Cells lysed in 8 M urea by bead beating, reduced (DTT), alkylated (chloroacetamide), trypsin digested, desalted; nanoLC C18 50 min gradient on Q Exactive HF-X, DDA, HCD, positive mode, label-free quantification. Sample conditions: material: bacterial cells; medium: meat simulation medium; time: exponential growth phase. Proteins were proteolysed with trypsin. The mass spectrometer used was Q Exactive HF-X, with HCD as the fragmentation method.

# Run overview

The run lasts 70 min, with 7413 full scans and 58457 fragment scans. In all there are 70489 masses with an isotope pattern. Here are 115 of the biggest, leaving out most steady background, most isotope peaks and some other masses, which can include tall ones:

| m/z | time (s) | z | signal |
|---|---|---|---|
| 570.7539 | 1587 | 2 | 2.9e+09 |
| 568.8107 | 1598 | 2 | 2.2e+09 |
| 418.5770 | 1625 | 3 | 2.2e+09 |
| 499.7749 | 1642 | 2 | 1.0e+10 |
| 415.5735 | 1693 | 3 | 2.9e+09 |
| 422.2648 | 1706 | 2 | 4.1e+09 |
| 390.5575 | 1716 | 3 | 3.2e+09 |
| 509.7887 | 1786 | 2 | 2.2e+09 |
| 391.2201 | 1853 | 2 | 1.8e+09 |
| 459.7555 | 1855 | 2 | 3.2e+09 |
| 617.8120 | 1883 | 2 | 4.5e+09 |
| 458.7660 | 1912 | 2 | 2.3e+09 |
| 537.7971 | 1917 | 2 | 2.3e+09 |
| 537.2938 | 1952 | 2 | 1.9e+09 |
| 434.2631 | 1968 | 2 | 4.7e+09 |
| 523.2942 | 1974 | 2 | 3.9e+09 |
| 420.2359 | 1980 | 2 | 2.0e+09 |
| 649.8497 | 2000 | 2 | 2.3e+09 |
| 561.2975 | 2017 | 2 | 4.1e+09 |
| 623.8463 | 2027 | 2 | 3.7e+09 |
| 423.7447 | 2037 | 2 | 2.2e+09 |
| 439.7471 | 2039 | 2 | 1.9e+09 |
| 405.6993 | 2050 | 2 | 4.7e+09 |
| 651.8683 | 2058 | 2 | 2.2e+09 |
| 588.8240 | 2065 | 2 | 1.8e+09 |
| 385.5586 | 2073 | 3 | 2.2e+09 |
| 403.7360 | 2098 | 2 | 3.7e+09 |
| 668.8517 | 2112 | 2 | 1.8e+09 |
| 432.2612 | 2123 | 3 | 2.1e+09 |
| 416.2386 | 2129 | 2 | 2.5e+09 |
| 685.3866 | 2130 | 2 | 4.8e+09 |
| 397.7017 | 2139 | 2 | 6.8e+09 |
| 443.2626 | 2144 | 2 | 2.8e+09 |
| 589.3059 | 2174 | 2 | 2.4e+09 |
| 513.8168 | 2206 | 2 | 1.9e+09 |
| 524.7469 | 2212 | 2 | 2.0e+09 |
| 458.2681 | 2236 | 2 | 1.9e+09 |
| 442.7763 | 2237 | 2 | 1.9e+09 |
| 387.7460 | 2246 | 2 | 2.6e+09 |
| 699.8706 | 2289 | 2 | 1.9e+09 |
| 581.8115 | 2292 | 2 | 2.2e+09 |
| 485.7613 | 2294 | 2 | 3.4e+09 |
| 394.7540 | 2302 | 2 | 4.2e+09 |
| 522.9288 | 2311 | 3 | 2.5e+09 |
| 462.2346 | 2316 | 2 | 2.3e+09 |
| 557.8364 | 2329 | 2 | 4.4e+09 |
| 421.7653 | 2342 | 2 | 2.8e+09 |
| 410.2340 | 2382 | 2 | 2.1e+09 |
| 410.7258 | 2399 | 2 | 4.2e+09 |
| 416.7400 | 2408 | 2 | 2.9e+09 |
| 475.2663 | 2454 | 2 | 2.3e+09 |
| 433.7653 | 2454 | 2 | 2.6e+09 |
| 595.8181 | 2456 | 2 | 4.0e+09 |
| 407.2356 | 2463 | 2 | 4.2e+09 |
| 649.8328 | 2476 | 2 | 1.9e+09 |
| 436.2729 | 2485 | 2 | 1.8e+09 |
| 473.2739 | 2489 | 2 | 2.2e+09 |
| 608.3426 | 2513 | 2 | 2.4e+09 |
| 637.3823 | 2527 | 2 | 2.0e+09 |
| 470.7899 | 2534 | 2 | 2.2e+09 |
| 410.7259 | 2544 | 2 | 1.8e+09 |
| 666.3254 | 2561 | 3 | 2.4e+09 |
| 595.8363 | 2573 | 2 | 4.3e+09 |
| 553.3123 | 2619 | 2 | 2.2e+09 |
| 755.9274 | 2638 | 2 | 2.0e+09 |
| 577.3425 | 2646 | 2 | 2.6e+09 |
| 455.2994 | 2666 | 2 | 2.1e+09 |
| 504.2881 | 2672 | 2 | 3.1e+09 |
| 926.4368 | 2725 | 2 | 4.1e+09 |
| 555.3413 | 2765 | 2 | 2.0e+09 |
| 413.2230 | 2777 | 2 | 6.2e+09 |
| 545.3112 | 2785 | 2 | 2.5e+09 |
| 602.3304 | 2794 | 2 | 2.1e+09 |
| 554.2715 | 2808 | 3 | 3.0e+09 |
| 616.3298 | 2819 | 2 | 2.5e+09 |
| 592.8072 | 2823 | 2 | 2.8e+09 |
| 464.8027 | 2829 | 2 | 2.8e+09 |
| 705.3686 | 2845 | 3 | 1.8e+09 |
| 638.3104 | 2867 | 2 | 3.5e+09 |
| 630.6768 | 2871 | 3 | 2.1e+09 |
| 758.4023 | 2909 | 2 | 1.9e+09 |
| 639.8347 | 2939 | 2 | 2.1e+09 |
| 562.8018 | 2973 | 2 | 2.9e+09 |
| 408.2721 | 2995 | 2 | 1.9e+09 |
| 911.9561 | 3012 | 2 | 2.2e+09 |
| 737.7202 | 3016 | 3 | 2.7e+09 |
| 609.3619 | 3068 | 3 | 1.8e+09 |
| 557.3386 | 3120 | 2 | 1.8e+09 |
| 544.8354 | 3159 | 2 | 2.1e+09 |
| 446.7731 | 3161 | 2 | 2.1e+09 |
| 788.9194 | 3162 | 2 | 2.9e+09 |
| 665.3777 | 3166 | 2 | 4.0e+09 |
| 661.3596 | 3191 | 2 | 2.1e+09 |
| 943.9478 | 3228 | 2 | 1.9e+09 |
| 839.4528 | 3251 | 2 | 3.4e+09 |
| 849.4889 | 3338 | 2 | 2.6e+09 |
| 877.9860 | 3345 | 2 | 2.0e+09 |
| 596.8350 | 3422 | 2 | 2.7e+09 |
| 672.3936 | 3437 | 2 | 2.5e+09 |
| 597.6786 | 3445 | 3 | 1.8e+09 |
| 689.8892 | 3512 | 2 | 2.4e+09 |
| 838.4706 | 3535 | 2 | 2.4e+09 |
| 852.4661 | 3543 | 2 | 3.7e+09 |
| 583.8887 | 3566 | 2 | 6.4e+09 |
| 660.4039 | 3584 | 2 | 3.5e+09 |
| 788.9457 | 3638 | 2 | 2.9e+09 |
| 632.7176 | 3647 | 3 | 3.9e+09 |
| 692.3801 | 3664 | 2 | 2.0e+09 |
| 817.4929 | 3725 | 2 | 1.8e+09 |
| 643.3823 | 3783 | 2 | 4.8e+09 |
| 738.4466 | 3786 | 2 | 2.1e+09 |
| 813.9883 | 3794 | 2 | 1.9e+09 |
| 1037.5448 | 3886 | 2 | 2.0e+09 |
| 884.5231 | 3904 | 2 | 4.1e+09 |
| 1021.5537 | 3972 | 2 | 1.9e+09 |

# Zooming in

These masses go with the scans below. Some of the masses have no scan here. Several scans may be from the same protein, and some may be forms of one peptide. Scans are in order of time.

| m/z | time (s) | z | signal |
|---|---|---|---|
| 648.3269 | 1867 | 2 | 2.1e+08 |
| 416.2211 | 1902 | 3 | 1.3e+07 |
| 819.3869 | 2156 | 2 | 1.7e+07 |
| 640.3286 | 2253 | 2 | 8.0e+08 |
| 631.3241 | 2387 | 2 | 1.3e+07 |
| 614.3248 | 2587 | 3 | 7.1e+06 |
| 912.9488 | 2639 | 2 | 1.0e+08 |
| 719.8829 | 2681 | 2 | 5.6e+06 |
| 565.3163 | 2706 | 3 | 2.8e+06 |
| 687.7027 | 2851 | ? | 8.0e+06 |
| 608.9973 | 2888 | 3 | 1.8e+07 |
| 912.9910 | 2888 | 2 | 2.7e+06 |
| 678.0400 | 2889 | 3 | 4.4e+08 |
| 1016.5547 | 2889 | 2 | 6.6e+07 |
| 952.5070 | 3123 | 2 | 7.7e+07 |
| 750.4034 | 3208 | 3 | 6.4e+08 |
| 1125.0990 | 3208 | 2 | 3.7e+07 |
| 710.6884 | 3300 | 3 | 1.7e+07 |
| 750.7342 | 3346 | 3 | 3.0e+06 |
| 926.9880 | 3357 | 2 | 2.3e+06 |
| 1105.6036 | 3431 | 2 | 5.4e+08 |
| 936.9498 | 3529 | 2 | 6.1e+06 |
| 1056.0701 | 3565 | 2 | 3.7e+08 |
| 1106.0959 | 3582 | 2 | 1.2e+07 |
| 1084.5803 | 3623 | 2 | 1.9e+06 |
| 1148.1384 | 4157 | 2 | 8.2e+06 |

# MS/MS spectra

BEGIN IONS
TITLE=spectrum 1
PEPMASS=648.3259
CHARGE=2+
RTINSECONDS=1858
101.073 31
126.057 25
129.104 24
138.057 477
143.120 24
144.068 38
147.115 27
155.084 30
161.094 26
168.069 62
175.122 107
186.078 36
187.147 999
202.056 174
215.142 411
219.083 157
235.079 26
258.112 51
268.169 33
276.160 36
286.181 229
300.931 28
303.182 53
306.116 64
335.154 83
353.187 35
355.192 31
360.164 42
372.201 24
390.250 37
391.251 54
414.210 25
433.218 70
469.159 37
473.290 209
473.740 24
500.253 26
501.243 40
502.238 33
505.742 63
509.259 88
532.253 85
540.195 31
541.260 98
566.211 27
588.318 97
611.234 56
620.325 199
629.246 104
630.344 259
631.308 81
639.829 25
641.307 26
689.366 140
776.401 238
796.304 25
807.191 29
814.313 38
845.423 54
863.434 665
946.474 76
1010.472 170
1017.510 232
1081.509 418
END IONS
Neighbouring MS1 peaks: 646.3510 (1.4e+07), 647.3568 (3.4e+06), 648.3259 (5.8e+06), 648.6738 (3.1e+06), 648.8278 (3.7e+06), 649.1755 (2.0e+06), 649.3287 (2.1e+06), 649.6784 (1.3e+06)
Plausible peptides:
* TIAM[Oxidation]SSTDGLQR 99%
Interpreted peaks: 101.073 -> imm Q | 175.122 -> y1 | 187.147 -> a2 | 215.142 -> b2 | 219.083 -> int. AM[Oxidation] | 235.079 -> int. M[Oxidation]S | 268.169 -> b3-H2O | 286.181 -> b3 | 303.182 -> y2 | 306.116 -> int. AM[Oxidation]S | 433.218 -> b4 | 473.290 -> y4 | 473.740 -> y9-CH4SO^2 | 502.238 -> b5-H2O | 505.742 -> y9^2 | 509.259 -> y10-CH4SO^2 | 532.253 -> y10-H2O^2 | 541.260 -> y10^2 | 588.318 -> y5 | 689.366 -> y6 | 776.401 -> y7 | 845.423 -> y8-H2O | 863.434 -> y8 | 946.474 -> y9-CH4SO | 1010.472 -> y9 | 1017.510 -> y10-CH4SO | 1081.509 -> y10

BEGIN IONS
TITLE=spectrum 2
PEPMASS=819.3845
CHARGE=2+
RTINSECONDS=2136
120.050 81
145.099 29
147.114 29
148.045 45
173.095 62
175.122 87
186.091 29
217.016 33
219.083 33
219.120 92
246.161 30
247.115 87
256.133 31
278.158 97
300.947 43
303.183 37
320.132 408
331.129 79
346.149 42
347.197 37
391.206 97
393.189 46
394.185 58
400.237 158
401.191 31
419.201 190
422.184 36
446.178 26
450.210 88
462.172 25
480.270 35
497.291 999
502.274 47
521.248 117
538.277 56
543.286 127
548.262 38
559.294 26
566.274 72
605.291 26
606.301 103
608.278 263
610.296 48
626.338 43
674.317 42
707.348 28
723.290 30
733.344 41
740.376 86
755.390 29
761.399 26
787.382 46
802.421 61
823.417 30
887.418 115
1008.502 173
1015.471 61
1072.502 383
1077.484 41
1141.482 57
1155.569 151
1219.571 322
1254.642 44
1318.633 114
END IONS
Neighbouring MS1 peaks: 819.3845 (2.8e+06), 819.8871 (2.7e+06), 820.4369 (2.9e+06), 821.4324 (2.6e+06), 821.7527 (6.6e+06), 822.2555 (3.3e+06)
Plausible peptides:
* TAM[Oxidation]VFGQM[Oxidation]NEPPGAR 99%
Interpreted peaks: 145.099 -> a2 | 173.095 -> b2 | 175.122 -> y1 | 186.091 -> int. GQ | 219.083 -> int. AM[Oxidation] | 219.120 -> int. M[Oxidation]V-CO | 246.161 -> y2 | 247.115 -> int. M[Oxidation]V | 256.133 -> b3-CH4SO | 303.183 -> y3 | 320.132 -> b3 | 391.206 -> a4 | 394.185 -> int. M[Oxidation]VF | 400.237 -> y4 | 401.191 -> b4-H2O | 419.201 -> b4 | 497.291 -> y5 | 502.274 -> b5-CH4SO | 538.277 -> a5 | 548.262 -> b5-H2O | 559.294 -> b6-CH4SO | 566.274 -> b5 | 626.338 -> y6 | 733.344 -> y13^2 | 740.376 -> y7 | 787.382 -> prec-CH4SO^2 | 823.417 -> y8-CH4SO | 887.418 -> y8 | 1008.502 -> y10-CH4SO | 1015.471 -> y9 | 1072.502 -> y10 | 1077.484 -> b10-CH4SO | 1141.482 -> b10 | 1155.569 -> y11-CH4SO | 1219.571 -> y11 | 1254.642 -> y12-CH4SO | 1318.633 -> y12

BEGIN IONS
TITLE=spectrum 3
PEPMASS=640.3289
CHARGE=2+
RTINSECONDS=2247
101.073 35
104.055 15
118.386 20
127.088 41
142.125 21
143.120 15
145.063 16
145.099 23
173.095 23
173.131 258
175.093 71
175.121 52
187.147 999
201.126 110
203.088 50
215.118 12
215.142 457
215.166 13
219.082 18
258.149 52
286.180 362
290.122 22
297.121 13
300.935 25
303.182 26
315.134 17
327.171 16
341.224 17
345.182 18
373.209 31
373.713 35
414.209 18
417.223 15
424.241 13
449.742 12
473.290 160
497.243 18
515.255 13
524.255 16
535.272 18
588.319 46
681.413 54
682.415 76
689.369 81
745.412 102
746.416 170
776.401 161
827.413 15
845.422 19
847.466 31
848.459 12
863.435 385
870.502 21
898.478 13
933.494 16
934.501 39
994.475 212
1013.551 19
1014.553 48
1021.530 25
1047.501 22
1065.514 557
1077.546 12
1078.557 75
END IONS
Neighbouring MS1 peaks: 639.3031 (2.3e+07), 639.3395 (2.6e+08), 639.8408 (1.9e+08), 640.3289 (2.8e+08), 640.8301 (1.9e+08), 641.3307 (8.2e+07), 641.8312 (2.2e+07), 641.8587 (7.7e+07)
Relative to scan 1, the neutral mass is about 15.99 Da lighter. Recurring here: that scan's b3, y1, y2, y4, y5, y6, y7 and y8. Shifted by that mass: that scan's b4 to 417.223, y9 to 994.475, y10 to 1065.514.
Plausible peptides:
* TIAMSSTDGLQR 99%
Interpreted peaks: 101.073 -> imm Q | 104.055 -> imm M | 175.093 -> int. AM-CO | 175.121 -> y1 | 187.147 -> a2 | 203.088 -> int. AM | 215.142 -> b2 | 219.082 -> int. MS | 286.180 -> b3 | 290.122 -> int. AMS | 303.182 -> y2 | 417.223 -> b4 | 473.290 -> y4 | 524.255 -> y10-H2O^2 | 588.319 -> y5 | 689.369 -> y6 | 776.401 -> y7 | 845.422 -> y8-H2O | 863.435 -> y8 | 994.475 -> y9 | 1047.501 -> y10-H2O | 1065.514 -> y10
Likely also present: SLGSSTPINM[Oxidation]VR, 2+, precursor 639.34. Ions: 201.126 -> b2 | 258.149 -> b3 | 345.182 -> b4 | 535.272 -> y4 | 745.412 -> y6 | 933.494 -> y8 | 1077.546 -> y10

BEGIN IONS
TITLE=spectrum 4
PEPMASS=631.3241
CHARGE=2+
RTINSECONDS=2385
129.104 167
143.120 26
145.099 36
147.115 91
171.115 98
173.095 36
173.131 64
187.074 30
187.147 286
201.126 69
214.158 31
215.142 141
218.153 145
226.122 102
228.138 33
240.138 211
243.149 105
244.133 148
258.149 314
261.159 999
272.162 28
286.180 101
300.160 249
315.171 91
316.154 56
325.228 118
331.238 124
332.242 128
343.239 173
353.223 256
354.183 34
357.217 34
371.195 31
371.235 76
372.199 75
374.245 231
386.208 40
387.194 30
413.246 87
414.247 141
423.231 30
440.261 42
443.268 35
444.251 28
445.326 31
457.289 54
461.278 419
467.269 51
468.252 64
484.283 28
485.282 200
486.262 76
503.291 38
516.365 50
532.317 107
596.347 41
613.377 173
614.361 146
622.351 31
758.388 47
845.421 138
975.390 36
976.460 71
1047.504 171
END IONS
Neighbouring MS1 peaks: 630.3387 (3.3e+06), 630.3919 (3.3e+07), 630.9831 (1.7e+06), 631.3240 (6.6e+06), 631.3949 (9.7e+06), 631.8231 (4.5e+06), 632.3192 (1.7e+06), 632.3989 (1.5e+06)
Plausible peptides:
* TIAMSSTD[Dehydrated]GLQR 15%
* TIAMSST[Dehydrated]DGLQR 10%
* TIAMSS[Dehydrated]TDGLQR 10%
The doubt is over which residue is modified.
Interpreted peaks (top candidate): 187.147 -> a2 | 215.142 -> b2 | 286.180 -> b3 | 758.388 -> y7 | 845.421 -> y8 | 976.460 -> y9 | 1047.504 -> y10

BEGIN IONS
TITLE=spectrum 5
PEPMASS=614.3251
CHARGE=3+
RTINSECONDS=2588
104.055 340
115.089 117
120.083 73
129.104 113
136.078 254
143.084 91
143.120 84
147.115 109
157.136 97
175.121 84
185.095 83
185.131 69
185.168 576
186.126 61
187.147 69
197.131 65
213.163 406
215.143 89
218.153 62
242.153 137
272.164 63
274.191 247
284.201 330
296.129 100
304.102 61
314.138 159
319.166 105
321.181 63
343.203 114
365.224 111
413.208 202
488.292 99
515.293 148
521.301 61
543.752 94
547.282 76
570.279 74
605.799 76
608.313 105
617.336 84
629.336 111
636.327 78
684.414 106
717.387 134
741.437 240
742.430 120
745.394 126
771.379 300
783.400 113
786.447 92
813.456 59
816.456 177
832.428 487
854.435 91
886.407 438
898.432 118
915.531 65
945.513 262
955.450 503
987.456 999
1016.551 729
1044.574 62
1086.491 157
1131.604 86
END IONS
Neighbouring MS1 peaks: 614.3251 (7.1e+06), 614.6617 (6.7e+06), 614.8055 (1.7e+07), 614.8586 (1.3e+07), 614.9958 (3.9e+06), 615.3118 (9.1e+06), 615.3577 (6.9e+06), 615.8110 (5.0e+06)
Plausible peptides:
* MTVGHVTQVM[Oxidation]GPVVDVR 90%
Interpreted peaks: 104.055 -> imm M | 175.121 -> y1 | 274.191 -> y2 | 488.292 -> y4 | 570.279 -> b11-H2O^2 | 684.414 -> y6 | 741.437 -> y7 | 854.435 -> b8
Likely also present: AGITDYNEFAK, 2+, precursor 614.81. Ions: 147.115 -> y1 | 218.153 -> y2 | 242.153 -> b3 | 343.203 -> b4 | 365.224 -> y3 | 608.313 -> y5 | 771.379 -> y6 | 886.407 -> y7 | 987.456 -> y8

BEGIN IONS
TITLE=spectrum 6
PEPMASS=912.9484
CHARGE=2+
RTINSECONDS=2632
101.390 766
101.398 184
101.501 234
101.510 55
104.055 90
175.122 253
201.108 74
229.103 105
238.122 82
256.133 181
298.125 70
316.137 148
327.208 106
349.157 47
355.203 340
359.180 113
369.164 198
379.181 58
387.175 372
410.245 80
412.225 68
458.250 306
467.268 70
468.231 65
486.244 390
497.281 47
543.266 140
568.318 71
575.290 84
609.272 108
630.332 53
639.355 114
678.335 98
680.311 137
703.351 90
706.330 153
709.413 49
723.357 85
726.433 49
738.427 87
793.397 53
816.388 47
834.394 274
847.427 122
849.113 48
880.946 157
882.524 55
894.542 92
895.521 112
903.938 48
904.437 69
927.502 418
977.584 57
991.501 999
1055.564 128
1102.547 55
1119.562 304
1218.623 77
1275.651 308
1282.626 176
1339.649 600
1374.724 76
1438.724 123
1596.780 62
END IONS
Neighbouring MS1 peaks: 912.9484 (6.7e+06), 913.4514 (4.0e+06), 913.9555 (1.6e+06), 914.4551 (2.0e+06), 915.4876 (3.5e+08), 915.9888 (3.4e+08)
Plausible peptides:
* MPSAVGYQPTLATEM[Oxidation]GR 99%
Interpreted peaks: 104.055 -> imm M | 175.122 -> y1 | 201.108 -> a2 | 229.103 -> b2 | 238.122 -> int. PSA-H2O | 256.133 -> int. PSA | 298.125 -> b3-H2O | 316.137 -> b3 | 349.157 -> int. GYQ | 355.203 -> int. PSAV | 359.180 -> a4 | 369.164 -> b4-H2O | 379.181 -> y3 | 387.175 -> b4 | 412.225 -> int. PSAVG | 458.250 -> a5 | 468.231 -> b5-H2O | 486.244 -> b5 | 543.266 -> b6 | 575.290 -> int. PSAVGY | 609.272 -> y5 | 678.335 -> a7 | 680.311 -> y6 | 706.330 -> b7 | 793.397 -> y7 | 816.388 -> b8-H2O | 834.394 -> b8 | 847.427 -> y16^2 | 880.946 -> prec-CH4SO^2 | 903.938 -> prec-H2O^2 | 904.437 -> prec-NH3^2 | 927.502 -> y9-CH4SO | 991.501 -> y9 | 1055.564 -> y10-CH4SO | 1119.562 -> y10 | 1218.623 -> y11-CH4SO | 1275.651 -> y12-CH4SO | 1282.626 -> y11 | 1339.649 -> y12 | 1374.724 -> y13-CH4SO | 1438.724 -> y13 | 1596.780 -> y15

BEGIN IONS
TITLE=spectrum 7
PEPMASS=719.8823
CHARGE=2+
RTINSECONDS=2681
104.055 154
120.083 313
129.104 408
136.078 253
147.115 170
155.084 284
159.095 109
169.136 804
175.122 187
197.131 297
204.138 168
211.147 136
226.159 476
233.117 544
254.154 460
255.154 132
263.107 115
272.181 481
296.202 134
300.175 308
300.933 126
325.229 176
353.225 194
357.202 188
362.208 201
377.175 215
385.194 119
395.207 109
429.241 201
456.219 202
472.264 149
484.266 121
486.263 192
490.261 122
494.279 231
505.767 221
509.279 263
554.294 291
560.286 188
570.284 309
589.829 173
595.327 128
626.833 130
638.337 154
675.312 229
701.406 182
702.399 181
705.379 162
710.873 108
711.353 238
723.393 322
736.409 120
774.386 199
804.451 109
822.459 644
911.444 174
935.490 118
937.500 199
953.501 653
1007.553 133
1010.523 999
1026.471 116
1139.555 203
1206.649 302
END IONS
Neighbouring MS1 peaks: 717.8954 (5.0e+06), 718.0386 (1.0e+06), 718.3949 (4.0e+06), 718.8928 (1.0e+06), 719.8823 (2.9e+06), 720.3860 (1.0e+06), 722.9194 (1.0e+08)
Plausible peptides:
* TVGHVTQVMGPVVD 99%
Interpreted peaks: 104.055 -> imm M | 233.117 -> y2 | 254.154 -> int. GPV | 296.202 -> int. PVV | 353.225 -> int. GPVV | 385.194 -> int. VMGP | 395.207 -> b4 | 429.241 -> y4 | 486.263 -> y5 | 494.279 -> b5 | 505.767 -> b10^2 | 554.294 -> b11^2 | 595.327 -> b6 | 705.379 -> b7-H2O | 710.873 -> prec-H2O^2 | 723.393 -> b7 | 804.451 -> b8-H2O | 822.459 -> b8 | 935.490 -> b9-H2O | 953.501 -> b9 | 1010.523 -> b10 | 1206.649 -> b12

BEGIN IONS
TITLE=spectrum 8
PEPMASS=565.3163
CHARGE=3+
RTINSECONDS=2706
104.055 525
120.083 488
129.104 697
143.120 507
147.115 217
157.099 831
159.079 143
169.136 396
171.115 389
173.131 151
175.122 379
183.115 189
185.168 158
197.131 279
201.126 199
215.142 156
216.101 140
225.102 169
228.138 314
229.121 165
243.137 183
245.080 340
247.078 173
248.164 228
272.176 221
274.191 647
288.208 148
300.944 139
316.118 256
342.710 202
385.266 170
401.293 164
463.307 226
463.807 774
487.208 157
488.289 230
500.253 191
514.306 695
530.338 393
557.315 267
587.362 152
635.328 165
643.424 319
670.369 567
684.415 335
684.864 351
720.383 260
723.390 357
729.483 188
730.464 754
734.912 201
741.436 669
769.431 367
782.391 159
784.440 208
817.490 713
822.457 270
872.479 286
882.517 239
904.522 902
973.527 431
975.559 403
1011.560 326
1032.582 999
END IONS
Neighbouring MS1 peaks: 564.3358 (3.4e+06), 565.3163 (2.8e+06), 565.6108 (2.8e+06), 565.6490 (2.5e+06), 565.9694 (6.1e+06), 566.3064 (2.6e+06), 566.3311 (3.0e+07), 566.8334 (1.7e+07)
Compared with scan 7, this peptide measures about 255.18 Da heavier. Shared peaks include scan 7's b7 and b8. Shifted by that mass: that scan's y2 to 488.289 (y4 here), y4 to 684.415 (y6 here), y5 to 741.436 (y7 here).
Plausible peptides:
* TVGHVTQVMGPVVDVR 99%
Interpreted peaks: 104.055 -> imm M | 173.131 -> a2 | 175.122 -> y1 | 183.115 -> b2-H2O | 201.126 -> b2 | 274.191 -> y2 | 342.710 -> y6^2 | 488.289 -> y4 | 587.362 -> y5 | 684.415 -> y6 | 723.390 -> b7 | 741.436 -> y7 | 822.457 -> b8 | 872.479 -> y8

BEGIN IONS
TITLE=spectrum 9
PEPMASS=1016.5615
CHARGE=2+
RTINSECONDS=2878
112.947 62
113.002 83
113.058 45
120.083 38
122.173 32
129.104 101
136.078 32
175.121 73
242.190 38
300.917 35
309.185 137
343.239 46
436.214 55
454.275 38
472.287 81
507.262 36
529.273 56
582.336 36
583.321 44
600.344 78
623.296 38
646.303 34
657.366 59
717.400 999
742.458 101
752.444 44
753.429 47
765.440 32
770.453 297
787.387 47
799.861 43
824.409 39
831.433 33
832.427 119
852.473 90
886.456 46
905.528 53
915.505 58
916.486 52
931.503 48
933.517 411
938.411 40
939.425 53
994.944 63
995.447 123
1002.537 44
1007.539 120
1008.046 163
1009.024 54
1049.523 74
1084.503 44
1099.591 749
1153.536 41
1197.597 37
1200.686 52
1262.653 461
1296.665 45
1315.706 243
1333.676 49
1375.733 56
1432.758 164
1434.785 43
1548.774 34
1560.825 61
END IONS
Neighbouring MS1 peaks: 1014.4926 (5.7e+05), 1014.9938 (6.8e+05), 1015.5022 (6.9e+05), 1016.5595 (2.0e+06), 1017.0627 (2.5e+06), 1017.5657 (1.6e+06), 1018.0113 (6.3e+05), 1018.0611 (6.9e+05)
Plausible peptides:
* KLTEQGIYPAVDPLASSSR 90%
Interpreted peaks: 136.078 -> imm Y | 175.121 -> y1 | 242.190 -> b2 | 343.239 -> b3 | 454.275 -> b4-H2O | 472.287 -> b4 | 507.262 -> y5 | 582.336 -> b5-H2O | 583.321 -> b5-NH3 | 600.344 -> b5 | 657.366 -> b6 | 717.400 -> y7 | 742.458 -> a7 | 752.444 -> b7-H2O | 753.429 -> b7-NH3 | 770.453 -> b7 | 832.427 -> y8 | 905.528 -> a8 | 915.505 -> b8-H2O | 916.486 -> b8-NH3 | 931.503 -> y9 | 933.517 -> b8 | 1002.537 -> y10 | 1007.539 -> prec-H2O^2 | 1008.046 -> prec-NH3^2 | 1099.591 -> y11 | 1200.686 -> b11 | 1262.653 -> y12 | 1315.706 -> b12 | 1375.733 -> y13 | 1432.758 -> y14 | 1560.825 -> y15
Likely also present: VTGDLSQANVYVSVMGHEK, 2+, precursor 1017.52. Ions: 787.387 -> y7 | 886.456 -> y8 | 1049.523 -> y9 | 1333.676 -> y12 | 1548.774 -> y14

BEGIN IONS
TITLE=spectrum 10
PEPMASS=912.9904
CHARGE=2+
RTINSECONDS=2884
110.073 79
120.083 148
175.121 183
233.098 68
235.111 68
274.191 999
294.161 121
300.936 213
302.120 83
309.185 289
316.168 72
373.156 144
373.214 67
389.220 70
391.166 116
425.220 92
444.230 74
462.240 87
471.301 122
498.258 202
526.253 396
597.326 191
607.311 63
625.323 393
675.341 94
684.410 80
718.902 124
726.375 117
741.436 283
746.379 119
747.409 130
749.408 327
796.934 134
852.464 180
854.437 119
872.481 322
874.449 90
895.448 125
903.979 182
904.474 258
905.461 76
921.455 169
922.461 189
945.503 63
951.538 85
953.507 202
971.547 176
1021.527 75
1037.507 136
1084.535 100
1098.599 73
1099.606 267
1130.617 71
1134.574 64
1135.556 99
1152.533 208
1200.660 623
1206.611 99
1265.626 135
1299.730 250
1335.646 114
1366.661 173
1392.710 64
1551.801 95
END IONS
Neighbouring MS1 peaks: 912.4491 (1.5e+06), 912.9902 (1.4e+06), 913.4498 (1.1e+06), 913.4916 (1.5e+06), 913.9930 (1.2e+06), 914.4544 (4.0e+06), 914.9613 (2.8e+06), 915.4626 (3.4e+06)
Relative to scan 5, this peptide measures about 15.99 Da lighter. Shared peaks include scan 5's b8, y1, y2, y6 and y7.
Plausible peptides:
* MTVGHVTQVMGPVVDVR 99%
Interpreted peaks: 110.073 -> imm H | 175.121 -> y1 | 233.098 -> b2 | 274.191 -> y2 | 294.161 -> int. VGH | 389.220 -> y3 | 498.258 -> a5 | 526.253 -> b5 | 597.326 -> a6 | 607.311 -> b6-H2O | 625.323 -> b6 | 684.410 -> y6 | 718.902 -> y13^2 | 726.375 -> b7 | 741.436 -> y7 | 747.409 -> y14^2 | 796.934 -> y15^2 | 854.437 -> b8 | 872.481 -> y8 | 903.979 -> prec-H2O^2 | 904.474 -> prec-NH3^2 | 953.507 -> b9 | 971.547 -> y9 | 1084.535 -> b10 | 1099.606 -> y10 | 1200.660 -> y11 | 1299.730 -> y12 | 1551.801 -> b15
Likely also present: EFNVEANVGDPQVSYR, 2+, precursor 912.45. Ions: 391.166 -> b3 | 425.220 -> y3 | 749.408 -> y6 | 921.455 -> y8 | 1134.574 -> y10

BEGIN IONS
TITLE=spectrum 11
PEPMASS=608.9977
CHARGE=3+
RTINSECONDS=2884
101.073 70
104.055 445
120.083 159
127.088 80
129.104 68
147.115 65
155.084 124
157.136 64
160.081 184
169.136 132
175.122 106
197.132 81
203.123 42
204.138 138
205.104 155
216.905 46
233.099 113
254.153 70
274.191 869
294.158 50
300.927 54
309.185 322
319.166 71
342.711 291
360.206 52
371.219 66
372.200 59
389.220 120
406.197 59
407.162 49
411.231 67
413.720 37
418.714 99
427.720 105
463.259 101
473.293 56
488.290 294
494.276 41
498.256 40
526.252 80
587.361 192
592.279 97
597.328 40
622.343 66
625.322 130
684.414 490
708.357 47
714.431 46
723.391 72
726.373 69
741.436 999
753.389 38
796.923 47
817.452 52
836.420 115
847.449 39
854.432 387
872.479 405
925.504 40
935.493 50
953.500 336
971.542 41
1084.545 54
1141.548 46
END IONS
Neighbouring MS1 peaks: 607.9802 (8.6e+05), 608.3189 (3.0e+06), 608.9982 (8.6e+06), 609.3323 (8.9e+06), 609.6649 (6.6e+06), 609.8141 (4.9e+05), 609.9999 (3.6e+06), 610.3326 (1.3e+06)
Same neutral mass as scan 10, at another charge and at about the same time. Recurring here: scan 10's b10, y1, y2, y3, y6, y7, y8 and y9.
Plausible peptides:
* MTVGHVTQVMGPVVDVR 99%
Interpreted peaks: 101.073 -> imm Q | 104.055 -> imm M | 127.088 -> int. GP-CO | 155.084 -> int. GP | 169.136 -> int. PV-CO | 175.122 -> y1 | 197.132 -> int. PV | 205.104 -> a2 | 233.099 -> b2 | 254.153 -> int. GPV | 274.191 -> y2 | 294.158 -> int. VGH | 342.711 -> y6^2 | 371.219 -> y7^2 | 389.220 -> y3 | 411.231 -> int. PVVD | 418.714 -> b8-H2O^2 | 427.720 -> b8^2 | 488.290 -> y4 | 498.256 -> a5 | 526.252 -> b5 | 587.361 -> y5 | 597.328 -> a6 | 625.322 -> b6 | 684.414 -> y6 | 708.357 -> b7-H2O | 726.373 -> b7 | 741.436 -> y7 | 836.420 -> b8-H2O | 854.432 -> b8 | 872.479 -> y8 | 925.504 -> a9 | 935.493 -> b9-H2O | 953.500 -> b9 | 971.542 -> y9 | 1084.545 -> b10

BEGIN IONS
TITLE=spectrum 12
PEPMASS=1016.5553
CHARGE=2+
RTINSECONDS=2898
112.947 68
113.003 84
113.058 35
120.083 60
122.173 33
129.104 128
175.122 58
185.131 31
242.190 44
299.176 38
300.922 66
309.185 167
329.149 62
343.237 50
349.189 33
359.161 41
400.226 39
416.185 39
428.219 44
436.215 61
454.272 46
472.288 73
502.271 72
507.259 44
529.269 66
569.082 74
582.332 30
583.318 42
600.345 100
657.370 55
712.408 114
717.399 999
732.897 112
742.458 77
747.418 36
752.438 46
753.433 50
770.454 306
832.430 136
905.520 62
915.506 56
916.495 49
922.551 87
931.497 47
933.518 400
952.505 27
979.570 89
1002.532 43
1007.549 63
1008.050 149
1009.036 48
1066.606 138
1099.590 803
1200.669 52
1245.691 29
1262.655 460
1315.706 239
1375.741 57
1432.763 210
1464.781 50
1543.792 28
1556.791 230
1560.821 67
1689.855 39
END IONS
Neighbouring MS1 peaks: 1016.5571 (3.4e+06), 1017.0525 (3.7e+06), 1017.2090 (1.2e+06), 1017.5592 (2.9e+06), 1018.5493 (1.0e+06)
Same precursor as scan 9 and at about the same time. The peaks in common include scan 9's y8, y9, y10, y11, y12, y13, y14 and y15.
Plausible peptides:
* KLTEQGIYPAVDPLASSSR 99%
Interpreted peaks: 175.122 -> y1 | 185.131 -> int. LA | 242.190 -> b2 | 299.176 -> int. QGI | 343.237 -> b3 | 349.189 -> y3 | 359.161 -> int. TEQ | 416.185 -> int. TEQG | 428.219 -> int. EQGI | 454.272 -> b4-H2O | 472.288 -> b4 | 507.259 -> y5 | 582.332 -> b5-H2O | 583.318 -> b5-NH3 | 600.345 -> b5 | 657.370 -> b6 | 717.399 -> y7 | 742.458 -> a7 | 752.438 -> b7-H2O | 753.433 -> b7-NH3 | 770.454 -> b7 | 832.430 -> y8 | 905.520 -> a8 | 915.506 -> b8-H2O | 916.495 -> b8-NH3 | 931.497 -> y9 | 933.518 -> b8 | 952.505 -> y18^2 | 1002.532 -> y10 | 1007.549 -> prec-H2O^2 | 1008.050 -> prec-NH3^2 | 1099.590 -> y11 | 1200.669 -> b11 | 1262.655 -> y12 | 1315.706 -> b12 | 1375.741 -> y13 | 1432.763 -> y14 | 1543.792 -> y15-NH3 | 1560.821 -> y15 | 1689.855 -> y16

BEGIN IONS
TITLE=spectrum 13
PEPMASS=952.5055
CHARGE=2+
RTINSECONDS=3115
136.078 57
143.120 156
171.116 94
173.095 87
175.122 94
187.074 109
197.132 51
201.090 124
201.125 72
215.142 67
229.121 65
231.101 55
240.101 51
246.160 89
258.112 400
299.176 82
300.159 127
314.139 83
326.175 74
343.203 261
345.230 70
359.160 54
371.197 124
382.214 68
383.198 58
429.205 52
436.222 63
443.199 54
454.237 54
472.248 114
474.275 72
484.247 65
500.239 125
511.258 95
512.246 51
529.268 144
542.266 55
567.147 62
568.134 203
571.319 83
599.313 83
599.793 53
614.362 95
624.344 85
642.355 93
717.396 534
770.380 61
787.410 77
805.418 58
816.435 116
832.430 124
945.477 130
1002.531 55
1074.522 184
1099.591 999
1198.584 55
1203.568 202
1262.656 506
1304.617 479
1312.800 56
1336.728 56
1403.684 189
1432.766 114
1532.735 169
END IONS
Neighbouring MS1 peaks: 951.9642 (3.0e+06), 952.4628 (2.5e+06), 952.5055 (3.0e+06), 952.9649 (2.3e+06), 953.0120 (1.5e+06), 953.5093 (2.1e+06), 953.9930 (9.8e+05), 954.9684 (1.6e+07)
Against scan 12, the neutral mass is about 128.10 Da lighter. The peaks in common include that scan's y1, y7, y8, y10, y11, y12 and y14. Moved by the same mass: that scan's b3 to 215.142 (b2 here), b5 to 472.248 (b4 here), b6 to 529.268 (b5 here), b7 to 642.355 (b6 here), b8 to 805.418 (b7 here).
Plausible peptides:
* LTEQGIYPAVDPLASSSR 99%
Interpreted peaks: 136.078 -> imm Y | 143.120 -> int. GI-CO | 171.116 -> int. GI | 175.122 -> y1 | 197.132 -> b2-H2O | 215.142 -> b2 | 231.101 -> int. TE | 299.176 -> int. QGI | 326.175 -> b3-H2O | 359.160 -> int. TEQ | 383.198 -> int. PAVD | 436.222 -> y4 | 454.237 -> b4-H2O | 472.248 -> b4 | 511.258 -> b5-H2O | 512.246 -> b5-NH3 | 529.268 -> b5 | 614.362 -> a6 | 624.344 -> b6-H2O | 642.355 -> b6 | 717.396 -> y7 | 787.410 -> b7-H2O | 805.418 -> b7 | 832.430 -> y8 | 1002.531 -> y10 | 1099.591 -> y11 | 1262.656 -> y12 | 1432.766 -> y14
Likely also present: AEGIEVTEEEVNEEVAR, 2+, precursor 951.96. Ions: 201.090 -> b2 | 246.160 -> y2 | 258.112 -> b3 | 345.230 -> y3 | 371.197 -> b4 | 474.275 -> y4 | 500.239 -> b5 | 599.313 -> b6 | 816.435 -> y7 | 945.477 -> y8 | 1074.522 -> y9 | 1203.568 -> y10 | 1304.617 -> y11 | 1403.684 -> y12 | 1532.735 -> y13

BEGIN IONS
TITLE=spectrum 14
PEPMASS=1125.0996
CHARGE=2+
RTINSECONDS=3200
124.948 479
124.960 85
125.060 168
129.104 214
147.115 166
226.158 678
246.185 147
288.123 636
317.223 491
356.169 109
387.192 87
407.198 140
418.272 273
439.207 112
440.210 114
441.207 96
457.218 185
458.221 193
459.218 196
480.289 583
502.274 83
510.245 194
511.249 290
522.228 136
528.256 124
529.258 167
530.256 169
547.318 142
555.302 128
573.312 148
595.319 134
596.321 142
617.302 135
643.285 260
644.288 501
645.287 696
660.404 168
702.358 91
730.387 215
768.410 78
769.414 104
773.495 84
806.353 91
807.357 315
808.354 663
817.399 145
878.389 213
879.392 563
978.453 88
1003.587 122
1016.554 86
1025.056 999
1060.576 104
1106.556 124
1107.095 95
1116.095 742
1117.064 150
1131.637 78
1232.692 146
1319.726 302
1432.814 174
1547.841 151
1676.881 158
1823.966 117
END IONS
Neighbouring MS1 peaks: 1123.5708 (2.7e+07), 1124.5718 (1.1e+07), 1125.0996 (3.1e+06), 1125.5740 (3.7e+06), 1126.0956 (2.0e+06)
Plausible peptides:
* EAPKFEDLSTQTEILETGIK 99%
Interpreted peaks: 129.104 -> y1-H2O | 147.115 -> y1 | 288.123 -> int. ETG | 317.223 -> y3 | 418.272 -> y4 | 502.274 -> int. PKFE | 547.318 -> y5 | 555.302 -> b5-H2O | 573.312 -> b5 | 617.302 -> int. PKFED | 660.404 -> y6 | 702.358 -> b6 | 730.387 -> int. PKFEDL | 773.495 -> y7 | 1003.587 -> y9 | 1025.056 -> y18^2 | 1060.576 -> y19^2 | 1116.095 -> prec-H2O^2 | 1131.637 -> y10 | 1232.692 -> y11 | 1319.726 -> y12 | 1432.814 -> y13 | 1547.841 -> y14 | 1676.881 -> y15 | 1823.966 -> y16

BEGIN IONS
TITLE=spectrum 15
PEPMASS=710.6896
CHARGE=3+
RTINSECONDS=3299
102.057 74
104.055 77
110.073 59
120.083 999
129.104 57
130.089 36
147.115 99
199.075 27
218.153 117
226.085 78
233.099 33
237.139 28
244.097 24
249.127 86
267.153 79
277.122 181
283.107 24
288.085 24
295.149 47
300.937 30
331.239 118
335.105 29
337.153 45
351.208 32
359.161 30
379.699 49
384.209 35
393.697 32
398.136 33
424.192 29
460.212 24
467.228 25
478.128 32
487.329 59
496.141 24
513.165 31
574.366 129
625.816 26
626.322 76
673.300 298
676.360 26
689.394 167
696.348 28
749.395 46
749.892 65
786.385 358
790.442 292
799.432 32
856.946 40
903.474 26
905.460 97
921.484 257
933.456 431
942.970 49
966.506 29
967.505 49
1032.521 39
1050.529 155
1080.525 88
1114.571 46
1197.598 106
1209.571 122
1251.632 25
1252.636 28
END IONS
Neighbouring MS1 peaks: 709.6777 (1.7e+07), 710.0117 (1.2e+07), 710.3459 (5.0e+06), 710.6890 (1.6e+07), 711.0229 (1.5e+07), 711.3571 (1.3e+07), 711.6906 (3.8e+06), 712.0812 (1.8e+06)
Plausible peptides:
* TREGNDLFFEMTDSGVIAK 99%
Interpreted peaks: 102.057 -> imm E | 104.055 -> imm M | 120.083 -> imm F | 129.104 -> y1-H2O | 130.089 -> y1-NH3 | 147.115 -> y1 | 218.153 -> y2 | 233.099 -> int. MT | 249.127 -> int. FE-CO | 267.153 -> int. FF-CO | 277.122 -> int. FE | 295.149 -> int. FF | 331.239 -> y3 | 337.153 -> b6^2 | 359.161 -> int. DSGV | 393.697 -> b7^2 | 424.192 -> int. FFE | 467.228 -> b8^2 | 487.329 -> y5 | 574.366 -> y6 | 673.300 -> b6 | 689.394 -> y7 | 786.385 -> b7 | 790.442 -> y8 | 903.474 -> y9-H2O | 905.460 -> a8 | 921.484 -> y9 | 933.456 -> b8 | 1032.521 -> y10-H2O | 1050.529 -> y10 | 1080.525 -> b9 | 1197.598 -> y11 | 1209.571 -> b10

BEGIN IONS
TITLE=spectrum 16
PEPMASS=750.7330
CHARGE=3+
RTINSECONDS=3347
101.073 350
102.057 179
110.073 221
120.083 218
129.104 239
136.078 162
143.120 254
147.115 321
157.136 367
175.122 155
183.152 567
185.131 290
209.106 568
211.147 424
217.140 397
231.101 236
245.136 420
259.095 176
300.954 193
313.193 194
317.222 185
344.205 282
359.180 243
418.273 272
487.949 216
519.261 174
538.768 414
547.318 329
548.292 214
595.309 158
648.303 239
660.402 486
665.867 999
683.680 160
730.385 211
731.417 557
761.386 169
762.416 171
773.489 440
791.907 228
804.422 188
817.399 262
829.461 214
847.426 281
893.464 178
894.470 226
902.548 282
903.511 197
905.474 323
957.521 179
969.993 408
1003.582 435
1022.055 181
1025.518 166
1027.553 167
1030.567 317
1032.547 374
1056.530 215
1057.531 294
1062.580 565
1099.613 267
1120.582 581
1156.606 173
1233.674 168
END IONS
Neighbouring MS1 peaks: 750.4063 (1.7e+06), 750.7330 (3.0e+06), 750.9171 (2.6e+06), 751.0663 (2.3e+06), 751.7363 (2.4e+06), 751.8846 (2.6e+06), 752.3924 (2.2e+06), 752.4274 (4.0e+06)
Plausible peptides:
* EAPKFEDLSTQTEILETGIK as its M+1 isotope 65%
* EAPKFEDLSTQ[Deamidated]TEILETGIK 25%
Either deamidation, or the instrument picked a heavier isotope.
Interpreted peaks (top candidate): 101.073 -> imm Q | 102.057 -> a1 | 120.083 -> imm F | 129.104 -> y1-H2O | 147.115 -> y1 | 317.222 -> y3 | 418.273 -> y4 | 547.318 -> y5 | 660.402 -> y6 | 773.489 -> y7 | 1003.582 -> y9

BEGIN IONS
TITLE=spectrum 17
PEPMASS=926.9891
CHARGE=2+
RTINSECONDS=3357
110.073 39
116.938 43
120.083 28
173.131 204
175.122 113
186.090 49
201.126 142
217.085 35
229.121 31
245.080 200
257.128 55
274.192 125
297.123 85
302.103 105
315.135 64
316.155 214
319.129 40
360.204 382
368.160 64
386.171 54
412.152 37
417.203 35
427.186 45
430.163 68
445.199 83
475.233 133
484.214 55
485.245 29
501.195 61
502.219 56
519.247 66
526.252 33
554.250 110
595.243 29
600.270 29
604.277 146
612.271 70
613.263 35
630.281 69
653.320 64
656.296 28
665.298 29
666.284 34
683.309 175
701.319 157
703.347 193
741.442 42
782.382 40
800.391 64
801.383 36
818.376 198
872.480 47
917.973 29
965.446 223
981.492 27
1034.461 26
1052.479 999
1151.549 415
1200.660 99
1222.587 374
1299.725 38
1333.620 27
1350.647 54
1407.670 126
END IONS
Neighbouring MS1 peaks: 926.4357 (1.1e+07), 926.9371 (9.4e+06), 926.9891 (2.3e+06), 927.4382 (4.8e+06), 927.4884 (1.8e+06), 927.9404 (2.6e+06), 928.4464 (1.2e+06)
Plausible peptides:
* [Formyl]-MTVGHVTQVMGPVVDVR 15%
* MT[Formyl]VGHVTQVMGPVVDVR 10%
The doubt is over which residue is modified.
Interpreted peaks (top candidate): 110.073 -> imm H | 175.122 -> y1 | 274.192 -> y2 | 526.252 -> a5 | 554.250 -> b5 | 653.320 -> b6 | 741.442 -> y7 | 872.480 -> y8 | 917.973 -> prec-H2O^2 | 981.492 -> b9 | 1151.549 -> b11-H2O | 1200.660 -> y11 | 1299.725 -> y12

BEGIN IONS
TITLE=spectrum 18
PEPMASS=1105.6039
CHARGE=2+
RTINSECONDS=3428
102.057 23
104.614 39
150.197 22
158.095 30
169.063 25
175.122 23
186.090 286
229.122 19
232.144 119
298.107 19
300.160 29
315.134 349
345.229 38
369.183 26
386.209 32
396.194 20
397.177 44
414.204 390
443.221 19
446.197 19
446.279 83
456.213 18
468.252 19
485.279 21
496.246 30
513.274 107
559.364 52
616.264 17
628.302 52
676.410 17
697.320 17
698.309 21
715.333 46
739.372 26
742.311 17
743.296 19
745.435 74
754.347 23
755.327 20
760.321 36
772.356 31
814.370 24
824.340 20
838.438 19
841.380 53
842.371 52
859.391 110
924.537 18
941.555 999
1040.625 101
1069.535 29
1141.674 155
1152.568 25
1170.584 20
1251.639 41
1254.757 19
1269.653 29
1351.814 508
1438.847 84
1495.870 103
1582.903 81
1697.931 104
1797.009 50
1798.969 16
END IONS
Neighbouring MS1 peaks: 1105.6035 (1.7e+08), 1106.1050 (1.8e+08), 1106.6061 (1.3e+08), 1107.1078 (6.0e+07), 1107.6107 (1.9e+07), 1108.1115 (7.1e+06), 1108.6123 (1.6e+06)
Plausible peptides:
* NAEVVDSGSPITVPVGEITLGR 99%
Interpreted peaks: 102.057 -> imm E | 158.095 -> a2 | 169.063 -> b2-NH3 | 175.122 -> y1 | 186.090 -> b2 | 229.122 -> int. EV | 232.144 -> y2 | 298.107 -> b3-NH3 | 300.160 -> int. AEV | 315.134 -> b3 | 345.229 -> y3 | 386.209 -> a4 | 396.194 -> b4-H2O | 397.177 -> b4-NH3 | 414.204 -> b4 | 443.221 -> int. EVVD | 446.279 -> y4 | 485.279 -> a5 | 496.246 -> b5-NH3 | 513.274 -> b5 | 559.364 -> y5 | 628.302 -> b6 | 676.410 -> y13^2 | 697.320 -> b7-H2O | 698.309 -> b7-NH3 | 715.333 -> b7 | 745.435 -> y7 | 754.347 -> b8-H2O | 755.327 -> b8-NH3 | 772.356 -> b8 | 841.380 -> b9-H2O | 842.371 -> b9-NH3 | 859.391 -> b9 | 924.537 -> y9-NH3 | 941.555 -> y9 | 1040.625 -> y10 | 1069.535 -> b11 | 1141.674 -> y11 | 1152.568 -> b12-H2O | 1170.584 -> b12 | 1251.639 -> b13-H2O | 1254.757 -> y12 | 1269.653 -> b13 | 1351.814 -> y13 | 1438.847 -> y14 | 1495.870 -> y15 | 1582.903 -> y16 | 1697.931 -> y17 | 1797.009 -> y18

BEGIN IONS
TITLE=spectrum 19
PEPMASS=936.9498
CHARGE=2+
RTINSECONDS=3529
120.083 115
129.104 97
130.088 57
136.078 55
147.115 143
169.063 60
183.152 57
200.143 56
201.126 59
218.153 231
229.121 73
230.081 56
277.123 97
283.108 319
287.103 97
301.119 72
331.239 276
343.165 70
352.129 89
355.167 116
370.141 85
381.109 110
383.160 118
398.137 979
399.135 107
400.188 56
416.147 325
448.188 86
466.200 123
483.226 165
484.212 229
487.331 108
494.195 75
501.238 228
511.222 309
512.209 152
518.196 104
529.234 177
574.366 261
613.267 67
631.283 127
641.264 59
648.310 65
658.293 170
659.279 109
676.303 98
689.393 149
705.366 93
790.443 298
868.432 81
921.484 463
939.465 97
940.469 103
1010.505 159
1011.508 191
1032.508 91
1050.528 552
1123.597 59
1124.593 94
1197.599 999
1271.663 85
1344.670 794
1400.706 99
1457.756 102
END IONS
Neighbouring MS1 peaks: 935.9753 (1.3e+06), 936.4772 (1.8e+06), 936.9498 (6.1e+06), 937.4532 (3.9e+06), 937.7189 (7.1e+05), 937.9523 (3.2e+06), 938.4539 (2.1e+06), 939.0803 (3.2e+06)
Relative to scan 15, the neutral mass is about 257.16 Da lighter. Shared peaks include scan 15's y3, y5, y6, y7, y8, y9, y10 and y11. Moved by the same mass: scan 15's b6 to 416.147 (b4 here), b7 to 529.234 (b5 here), b8 to 676.303 (b6 here).
Plausible peptides:
* EGNDLFFEMTDSGVIAK 99%
Interpreted peaks: 120.083 -> imm F | 129.104 -> y1-H2O | 130.088 -> y1-NH3 | 147.115 -> y1 | 169.063 -> b2-H2O | 200.143 -> y2-H2O | 201.126 -> y2-NH3 | 218.153 -> y2 | 229.121 -> int. DL | 230.081 -> int. ND | 277.123 -> int. FE | 283.108 -> b3-H2O | 287.103 -> int. GND | 301.119 -> b3 | 331.239 -> y3 | 343.165 -> int. NDL | 398.137 -> b4-H2O | 400.188 -> int. GNDL | 416.147 -> b4 | 487.331 -> y5 | 501.238 -> a5 | 511.222 -> b5-H2O | 512.209 -> b5-NH3 | 529.234 -> b5 | 574.366 -> y6 | 648.310 -> a6 | 658.293 -> b6-H2O | 659.279 -> b6-NH3 | 676.303 -> b6 | 689.393 -> y7 | 790.443 -> y8 | 921.484 -> y9 | 1050.528 -> y10 | 1197.599 -> y11 | 1344.670 -> y12 | 1457.756 -> y13
Likely also present: GLSDVEFIAAYSSDLQR, 2+, precursor 935.98. Ions: 705.366 -> y6 | 868.432 -> y7 | 939.465 -> y8 | 1010.505 -> y9 | 1123.597 -> y10

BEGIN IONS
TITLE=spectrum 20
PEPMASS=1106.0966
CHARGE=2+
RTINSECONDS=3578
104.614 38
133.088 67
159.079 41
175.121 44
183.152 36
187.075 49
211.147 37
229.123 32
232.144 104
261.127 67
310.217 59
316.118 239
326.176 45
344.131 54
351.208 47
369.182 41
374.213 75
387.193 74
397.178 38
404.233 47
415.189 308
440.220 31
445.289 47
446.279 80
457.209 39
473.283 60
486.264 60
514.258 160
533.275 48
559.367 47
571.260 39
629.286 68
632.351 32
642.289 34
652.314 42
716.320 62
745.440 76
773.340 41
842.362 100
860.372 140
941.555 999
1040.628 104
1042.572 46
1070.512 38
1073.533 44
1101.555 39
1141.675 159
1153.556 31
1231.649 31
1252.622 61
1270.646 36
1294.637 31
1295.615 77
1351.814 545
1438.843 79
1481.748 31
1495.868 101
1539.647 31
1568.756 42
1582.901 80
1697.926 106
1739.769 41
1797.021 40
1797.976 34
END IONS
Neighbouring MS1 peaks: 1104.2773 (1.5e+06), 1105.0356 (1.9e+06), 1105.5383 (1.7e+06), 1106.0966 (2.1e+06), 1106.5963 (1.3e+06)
Compared with scan 18, the neutral mass is about 0.99 Da heavier. The peaks in common include that scan's y9, y10, y11, y13, y14, y15, y16 and y17. Moved by the same mass: that scan's b2 to 187.075, b3 to 316.118, b4 to 415.189, b5 to 514.258, b6 to 629.286.
Plausible peptides:
* N[Deamidated]AEVVDSGSPITVPVGEITLGR 99%
Interpreted peaks: 159.079 -> a2 | 175.121 -> y1 | 183.152 -> int. PI-CO | 187.075 -> b2 | 211.147 -> int. PI | 229.123 -> int. EV | 232.144 -> y2 | 316.118 -> b3 | 387.193 -> a4 | 397.178 -> b4-H2O | 415.189 -> b4 | 446.279 -> y4 | 486.264 -> a5 | 514.258 -> b5 | 559.367 -> y5 | 629.286 -> b6 | 716.320 -> b7 | 773.340 -> b8 | 842.362 -> b9-H2O | 860.372 -> b9 | 941.555 -> y9 | 1040.628 -> y10 | 1070.512 -> b11 | 1141.675 -> y11 | 1153.556 -> b12-H2O | 1252.622 -> b13-H2O | 1351.814 -> y13 | 1438.843 -> y14 | 1495.868 -> y15 | 1582.901 -> y16 | 1697.926 -> y17

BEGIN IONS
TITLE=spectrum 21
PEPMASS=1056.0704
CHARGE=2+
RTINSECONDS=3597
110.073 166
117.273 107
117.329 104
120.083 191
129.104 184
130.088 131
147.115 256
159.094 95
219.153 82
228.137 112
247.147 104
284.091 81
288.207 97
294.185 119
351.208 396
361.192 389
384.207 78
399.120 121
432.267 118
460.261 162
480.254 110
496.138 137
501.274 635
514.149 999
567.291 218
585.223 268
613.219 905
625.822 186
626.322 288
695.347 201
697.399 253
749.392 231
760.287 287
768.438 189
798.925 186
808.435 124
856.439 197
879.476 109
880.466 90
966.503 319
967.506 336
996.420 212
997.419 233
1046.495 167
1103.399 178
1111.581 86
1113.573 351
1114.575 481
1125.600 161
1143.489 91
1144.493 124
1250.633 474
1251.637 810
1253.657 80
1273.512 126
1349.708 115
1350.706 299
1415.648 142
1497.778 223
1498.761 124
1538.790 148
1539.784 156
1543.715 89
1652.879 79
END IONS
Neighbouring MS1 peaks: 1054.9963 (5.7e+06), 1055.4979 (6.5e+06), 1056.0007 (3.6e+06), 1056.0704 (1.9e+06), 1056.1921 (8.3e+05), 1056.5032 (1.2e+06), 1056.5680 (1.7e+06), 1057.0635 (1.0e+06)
Plausible peptides:
* VFNVLGENIDLEAPVPADAK 90%
Interpreted peaks: 120.083 -> imm F | 129.104 -> y1-H2O | 130.088 -> y1-NH3 | 147.115 -> y1 | 219.153 -> a2 | 247.147 -> b2 | 361.192 -> b3 | 432.267 -> a4 | 460.261 -> b4 | 501.274 -> y5 | 697.399 -> y7 | 768.438 -> y8 | 856.439 -> b8-NH3 | 879.476 -> y9-H2O | 1125.600 -> y11 | 1538.790 -> y15 | 1539.784 -> y15 iso1

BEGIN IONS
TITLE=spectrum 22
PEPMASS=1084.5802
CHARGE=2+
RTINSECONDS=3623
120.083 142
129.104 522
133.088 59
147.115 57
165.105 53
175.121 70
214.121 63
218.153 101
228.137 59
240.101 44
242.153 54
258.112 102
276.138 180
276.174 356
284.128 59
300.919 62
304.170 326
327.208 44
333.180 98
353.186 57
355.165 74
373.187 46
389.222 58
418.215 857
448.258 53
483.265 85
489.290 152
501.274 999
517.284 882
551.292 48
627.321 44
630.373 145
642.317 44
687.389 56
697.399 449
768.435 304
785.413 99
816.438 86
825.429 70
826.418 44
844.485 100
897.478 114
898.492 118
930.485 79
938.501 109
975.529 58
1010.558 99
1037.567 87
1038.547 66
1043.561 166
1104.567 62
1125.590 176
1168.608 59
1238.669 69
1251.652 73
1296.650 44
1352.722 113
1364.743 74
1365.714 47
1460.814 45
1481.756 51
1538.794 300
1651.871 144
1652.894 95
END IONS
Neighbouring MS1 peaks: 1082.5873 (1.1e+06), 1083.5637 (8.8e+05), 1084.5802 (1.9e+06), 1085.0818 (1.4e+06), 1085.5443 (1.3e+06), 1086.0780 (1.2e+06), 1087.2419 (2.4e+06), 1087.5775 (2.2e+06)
Compared with scan 21, the neutral mass is about 57.02 Da heavier. Shared peaks include that scan's y1, y5, y7, y8, y11 and y15. Shifted by that mass: scan 21's b2 to 304.170, b3 to 418.215, b4 to 517.284.
Plausible peptides:
* [Carbamidomethyl]-VFNVLGENIDLEAPVPADAK 75%
Interpreted peaks: 120.083 -> imm F | 129.104 -> a1 | 147.115 -> y1 | 214.121 -> int. NV | 218.153 -> y2 | 228.137 -> int. NI | 258.112 -> int. ADA | 276.174 -> a2 | 284.128 -> int. PAD | 304.170 -> b2 | 327.208 -> int. NVL | 333.180 -> y3 | 355.165 -> int. PADA | 418.215 -> b3 | 483.265 -> y5-H2O | 489.290 -> a4 | 501.274 -> y5 | 517.284 -> b4 | 551.292 -> int. PVPADA | 630.373 -> b5 | 687.389 -> b6 | 697.399 -> y7 | 768.435 -> y8 | 816.438 -> b7 | 897.478 -> y9 | 930.485 -> b8 | 1010.558 -> y10 | 1043.561 -> b9 | 1125.590 -> y11 | 1238.669 -> y12 | 1352.722 -> y13 | 1481.756 -> y14 | 1538.794 -> y15 | 1651.871 -> y16

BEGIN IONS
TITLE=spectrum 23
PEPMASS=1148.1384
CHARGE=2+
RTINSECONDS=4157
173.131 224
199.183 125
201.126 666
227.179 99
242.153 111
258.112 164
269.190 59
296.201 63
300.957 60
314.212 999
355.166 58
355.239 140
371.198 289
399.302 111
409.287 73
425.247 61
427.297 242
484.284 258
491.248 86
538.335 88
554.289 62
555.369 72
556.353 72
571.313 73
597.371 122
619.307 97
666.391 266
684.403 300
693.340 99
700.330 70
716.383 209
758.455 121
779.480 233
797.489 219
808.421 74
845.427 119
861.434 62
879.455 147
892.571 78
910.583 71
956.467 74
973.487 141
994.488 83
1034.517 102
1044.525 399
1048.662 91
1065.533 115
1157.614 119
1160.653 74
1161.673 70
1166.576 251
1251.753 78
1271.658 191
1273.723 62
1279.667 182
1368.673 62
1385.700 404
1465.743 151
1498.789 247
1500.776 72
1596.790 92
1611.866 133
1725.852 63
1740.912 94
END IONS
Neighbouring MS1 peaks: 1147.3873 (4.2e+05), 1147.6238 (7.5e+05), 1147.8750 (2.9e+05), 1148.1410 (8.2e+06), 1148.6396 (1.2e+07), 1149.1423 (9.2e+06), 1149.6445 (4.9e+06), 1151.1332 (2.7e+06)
Plausible peptides:
* TVLIQELINNIAQEHGGISVF 99%
Interpreted peaks: 173.131 -> a2 | 199.183 -> int. LI-CO | 201.126 -> b2 | 227.179 -> int. LI | 242.153 -> int. IQ | 258.112 -> int. QE | 296.201 -> b3-H2O | 314.212 -> b3 | 355.239 -> int. LIQ | 371.198 -> int. IQE | 399.302 -> a4 | 409.287 -> b4-H2O | 427.297 -> b4 | 484.284 -> int. LIQE | 538.335 -> b5-NH3 | 666.391 -> b6-H2O | 684.403 -> b6 | 716.383 -> y7 | 779.480 -> b7-H2O | 797.489 -> b7 | 845.427 -> y8 | 892.571 -> b8-H2O | 956.467 -> y9-NH3 | 973.487 -> y9 | 1044.525 -> y10 | 1157.614 -> y11 | 1251.753 -> b11 | 1271.658 -> y12 | 1368.673 -> y13-NH3 | 1385.700 -> y13 | 1498.789 -> y14 | 1611.866 -> y15 | 1740.912 -> y16

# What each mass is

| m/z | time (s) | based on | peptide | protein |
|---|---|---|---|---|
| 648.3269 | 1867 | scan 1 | TIAM[Oxidation]SSTDGLQR | atpD |
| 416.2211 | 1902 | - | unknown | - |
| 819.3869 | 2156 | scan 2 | TAM[Oxidation]VFGQM[Oxidation]NEPPGAR | atpD |
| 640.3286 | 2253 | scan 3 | TIAMSSTDGLQR | atpD |
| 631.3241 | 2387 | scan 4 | TIAMSSTD[Dehydrated]GLQR (only a guess) | atpD, if the peptide is right |
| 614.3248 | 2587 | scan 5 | MTVGHVTQVM[Oxidation]GPVVDVR | atpD |
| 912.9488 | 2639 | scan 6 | MPSAVGYQPTLATEM[Oxidation]GR | atpD |
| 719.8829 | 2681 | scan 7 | TVGHVTQVMGPVVD | atpD |
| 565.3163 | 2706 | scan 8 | TVGHVTQVMGPVVDVR | atpD |
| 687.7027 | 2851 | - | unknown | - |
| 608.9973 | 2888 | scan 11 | MTVGHVTQVMGPVVDVR | atpD |
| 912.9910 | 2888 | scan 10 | MTVGHVTQVMGPVVDVR | atpD |
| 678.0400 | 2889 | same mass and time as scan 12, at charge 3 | KLTEQGIYPAVDPLASSSR | atpD |
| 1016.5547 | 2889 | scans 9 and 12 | KLTEQGIYPAVDPLASSSR | atpD |
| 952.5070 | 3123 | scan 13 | LTEQGIYPAVDPLASSSR | atpD |
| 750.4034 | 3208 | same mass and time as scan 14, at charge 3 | EAPKFEDLSTQTEILETGIK | atpD |
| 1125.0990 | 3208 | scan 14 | EAPKFEDLSTQTEILETGIK | atpD |
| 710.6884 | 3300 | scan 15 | TREGNDLFFEMTDSGVIAK | atpD |
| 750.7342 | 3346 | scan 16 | EAPKFEDLSTQTEILETGIK as its M+1 isotope (uncertain) | atpD |
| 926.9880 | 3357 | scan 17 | [Formyl]-MTVGHVTQVMGPVVDVR (only a guess) | atpD, if the peptide is right |
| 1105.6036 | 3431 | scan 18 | NAEVVDSGSPITVPVGEITLGR | atpD |
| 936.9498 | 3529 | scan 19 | EGNDLFFEMTDSGVIAK | atpD |
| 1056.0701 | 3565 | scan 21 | VFNVLGENIDLEAPVPADAK | atpD |
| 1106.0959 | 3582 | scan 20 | N[Deamidated]AEVVDSGSPITVPVGEITLGR | atpD |
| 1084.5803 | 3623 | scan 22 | [Carbamidomethyl]-VFNVLGENIDLEAPVPADAK (uncertain) | atpD, if the peptide is right |
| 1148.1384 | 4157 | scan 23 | TVLIQELINNIAQEHGGISVF | atpD |

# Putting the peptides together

- Scans 1, 2, 3, 5, 6, 7, 8, 9, 10, 11, 12, 13, 14, 15, 16, 18, 19, 20, 21 and 23: 14 peptides of ATP synthase subunit beta (atpD, A0A2X0QPK8). These scans cover residues 11-27, 64-117, 124-143, 168-188, 195-228, 274-290 and 337-355 of its 476 residues. Scans 4, 17 and 22 may belong here too.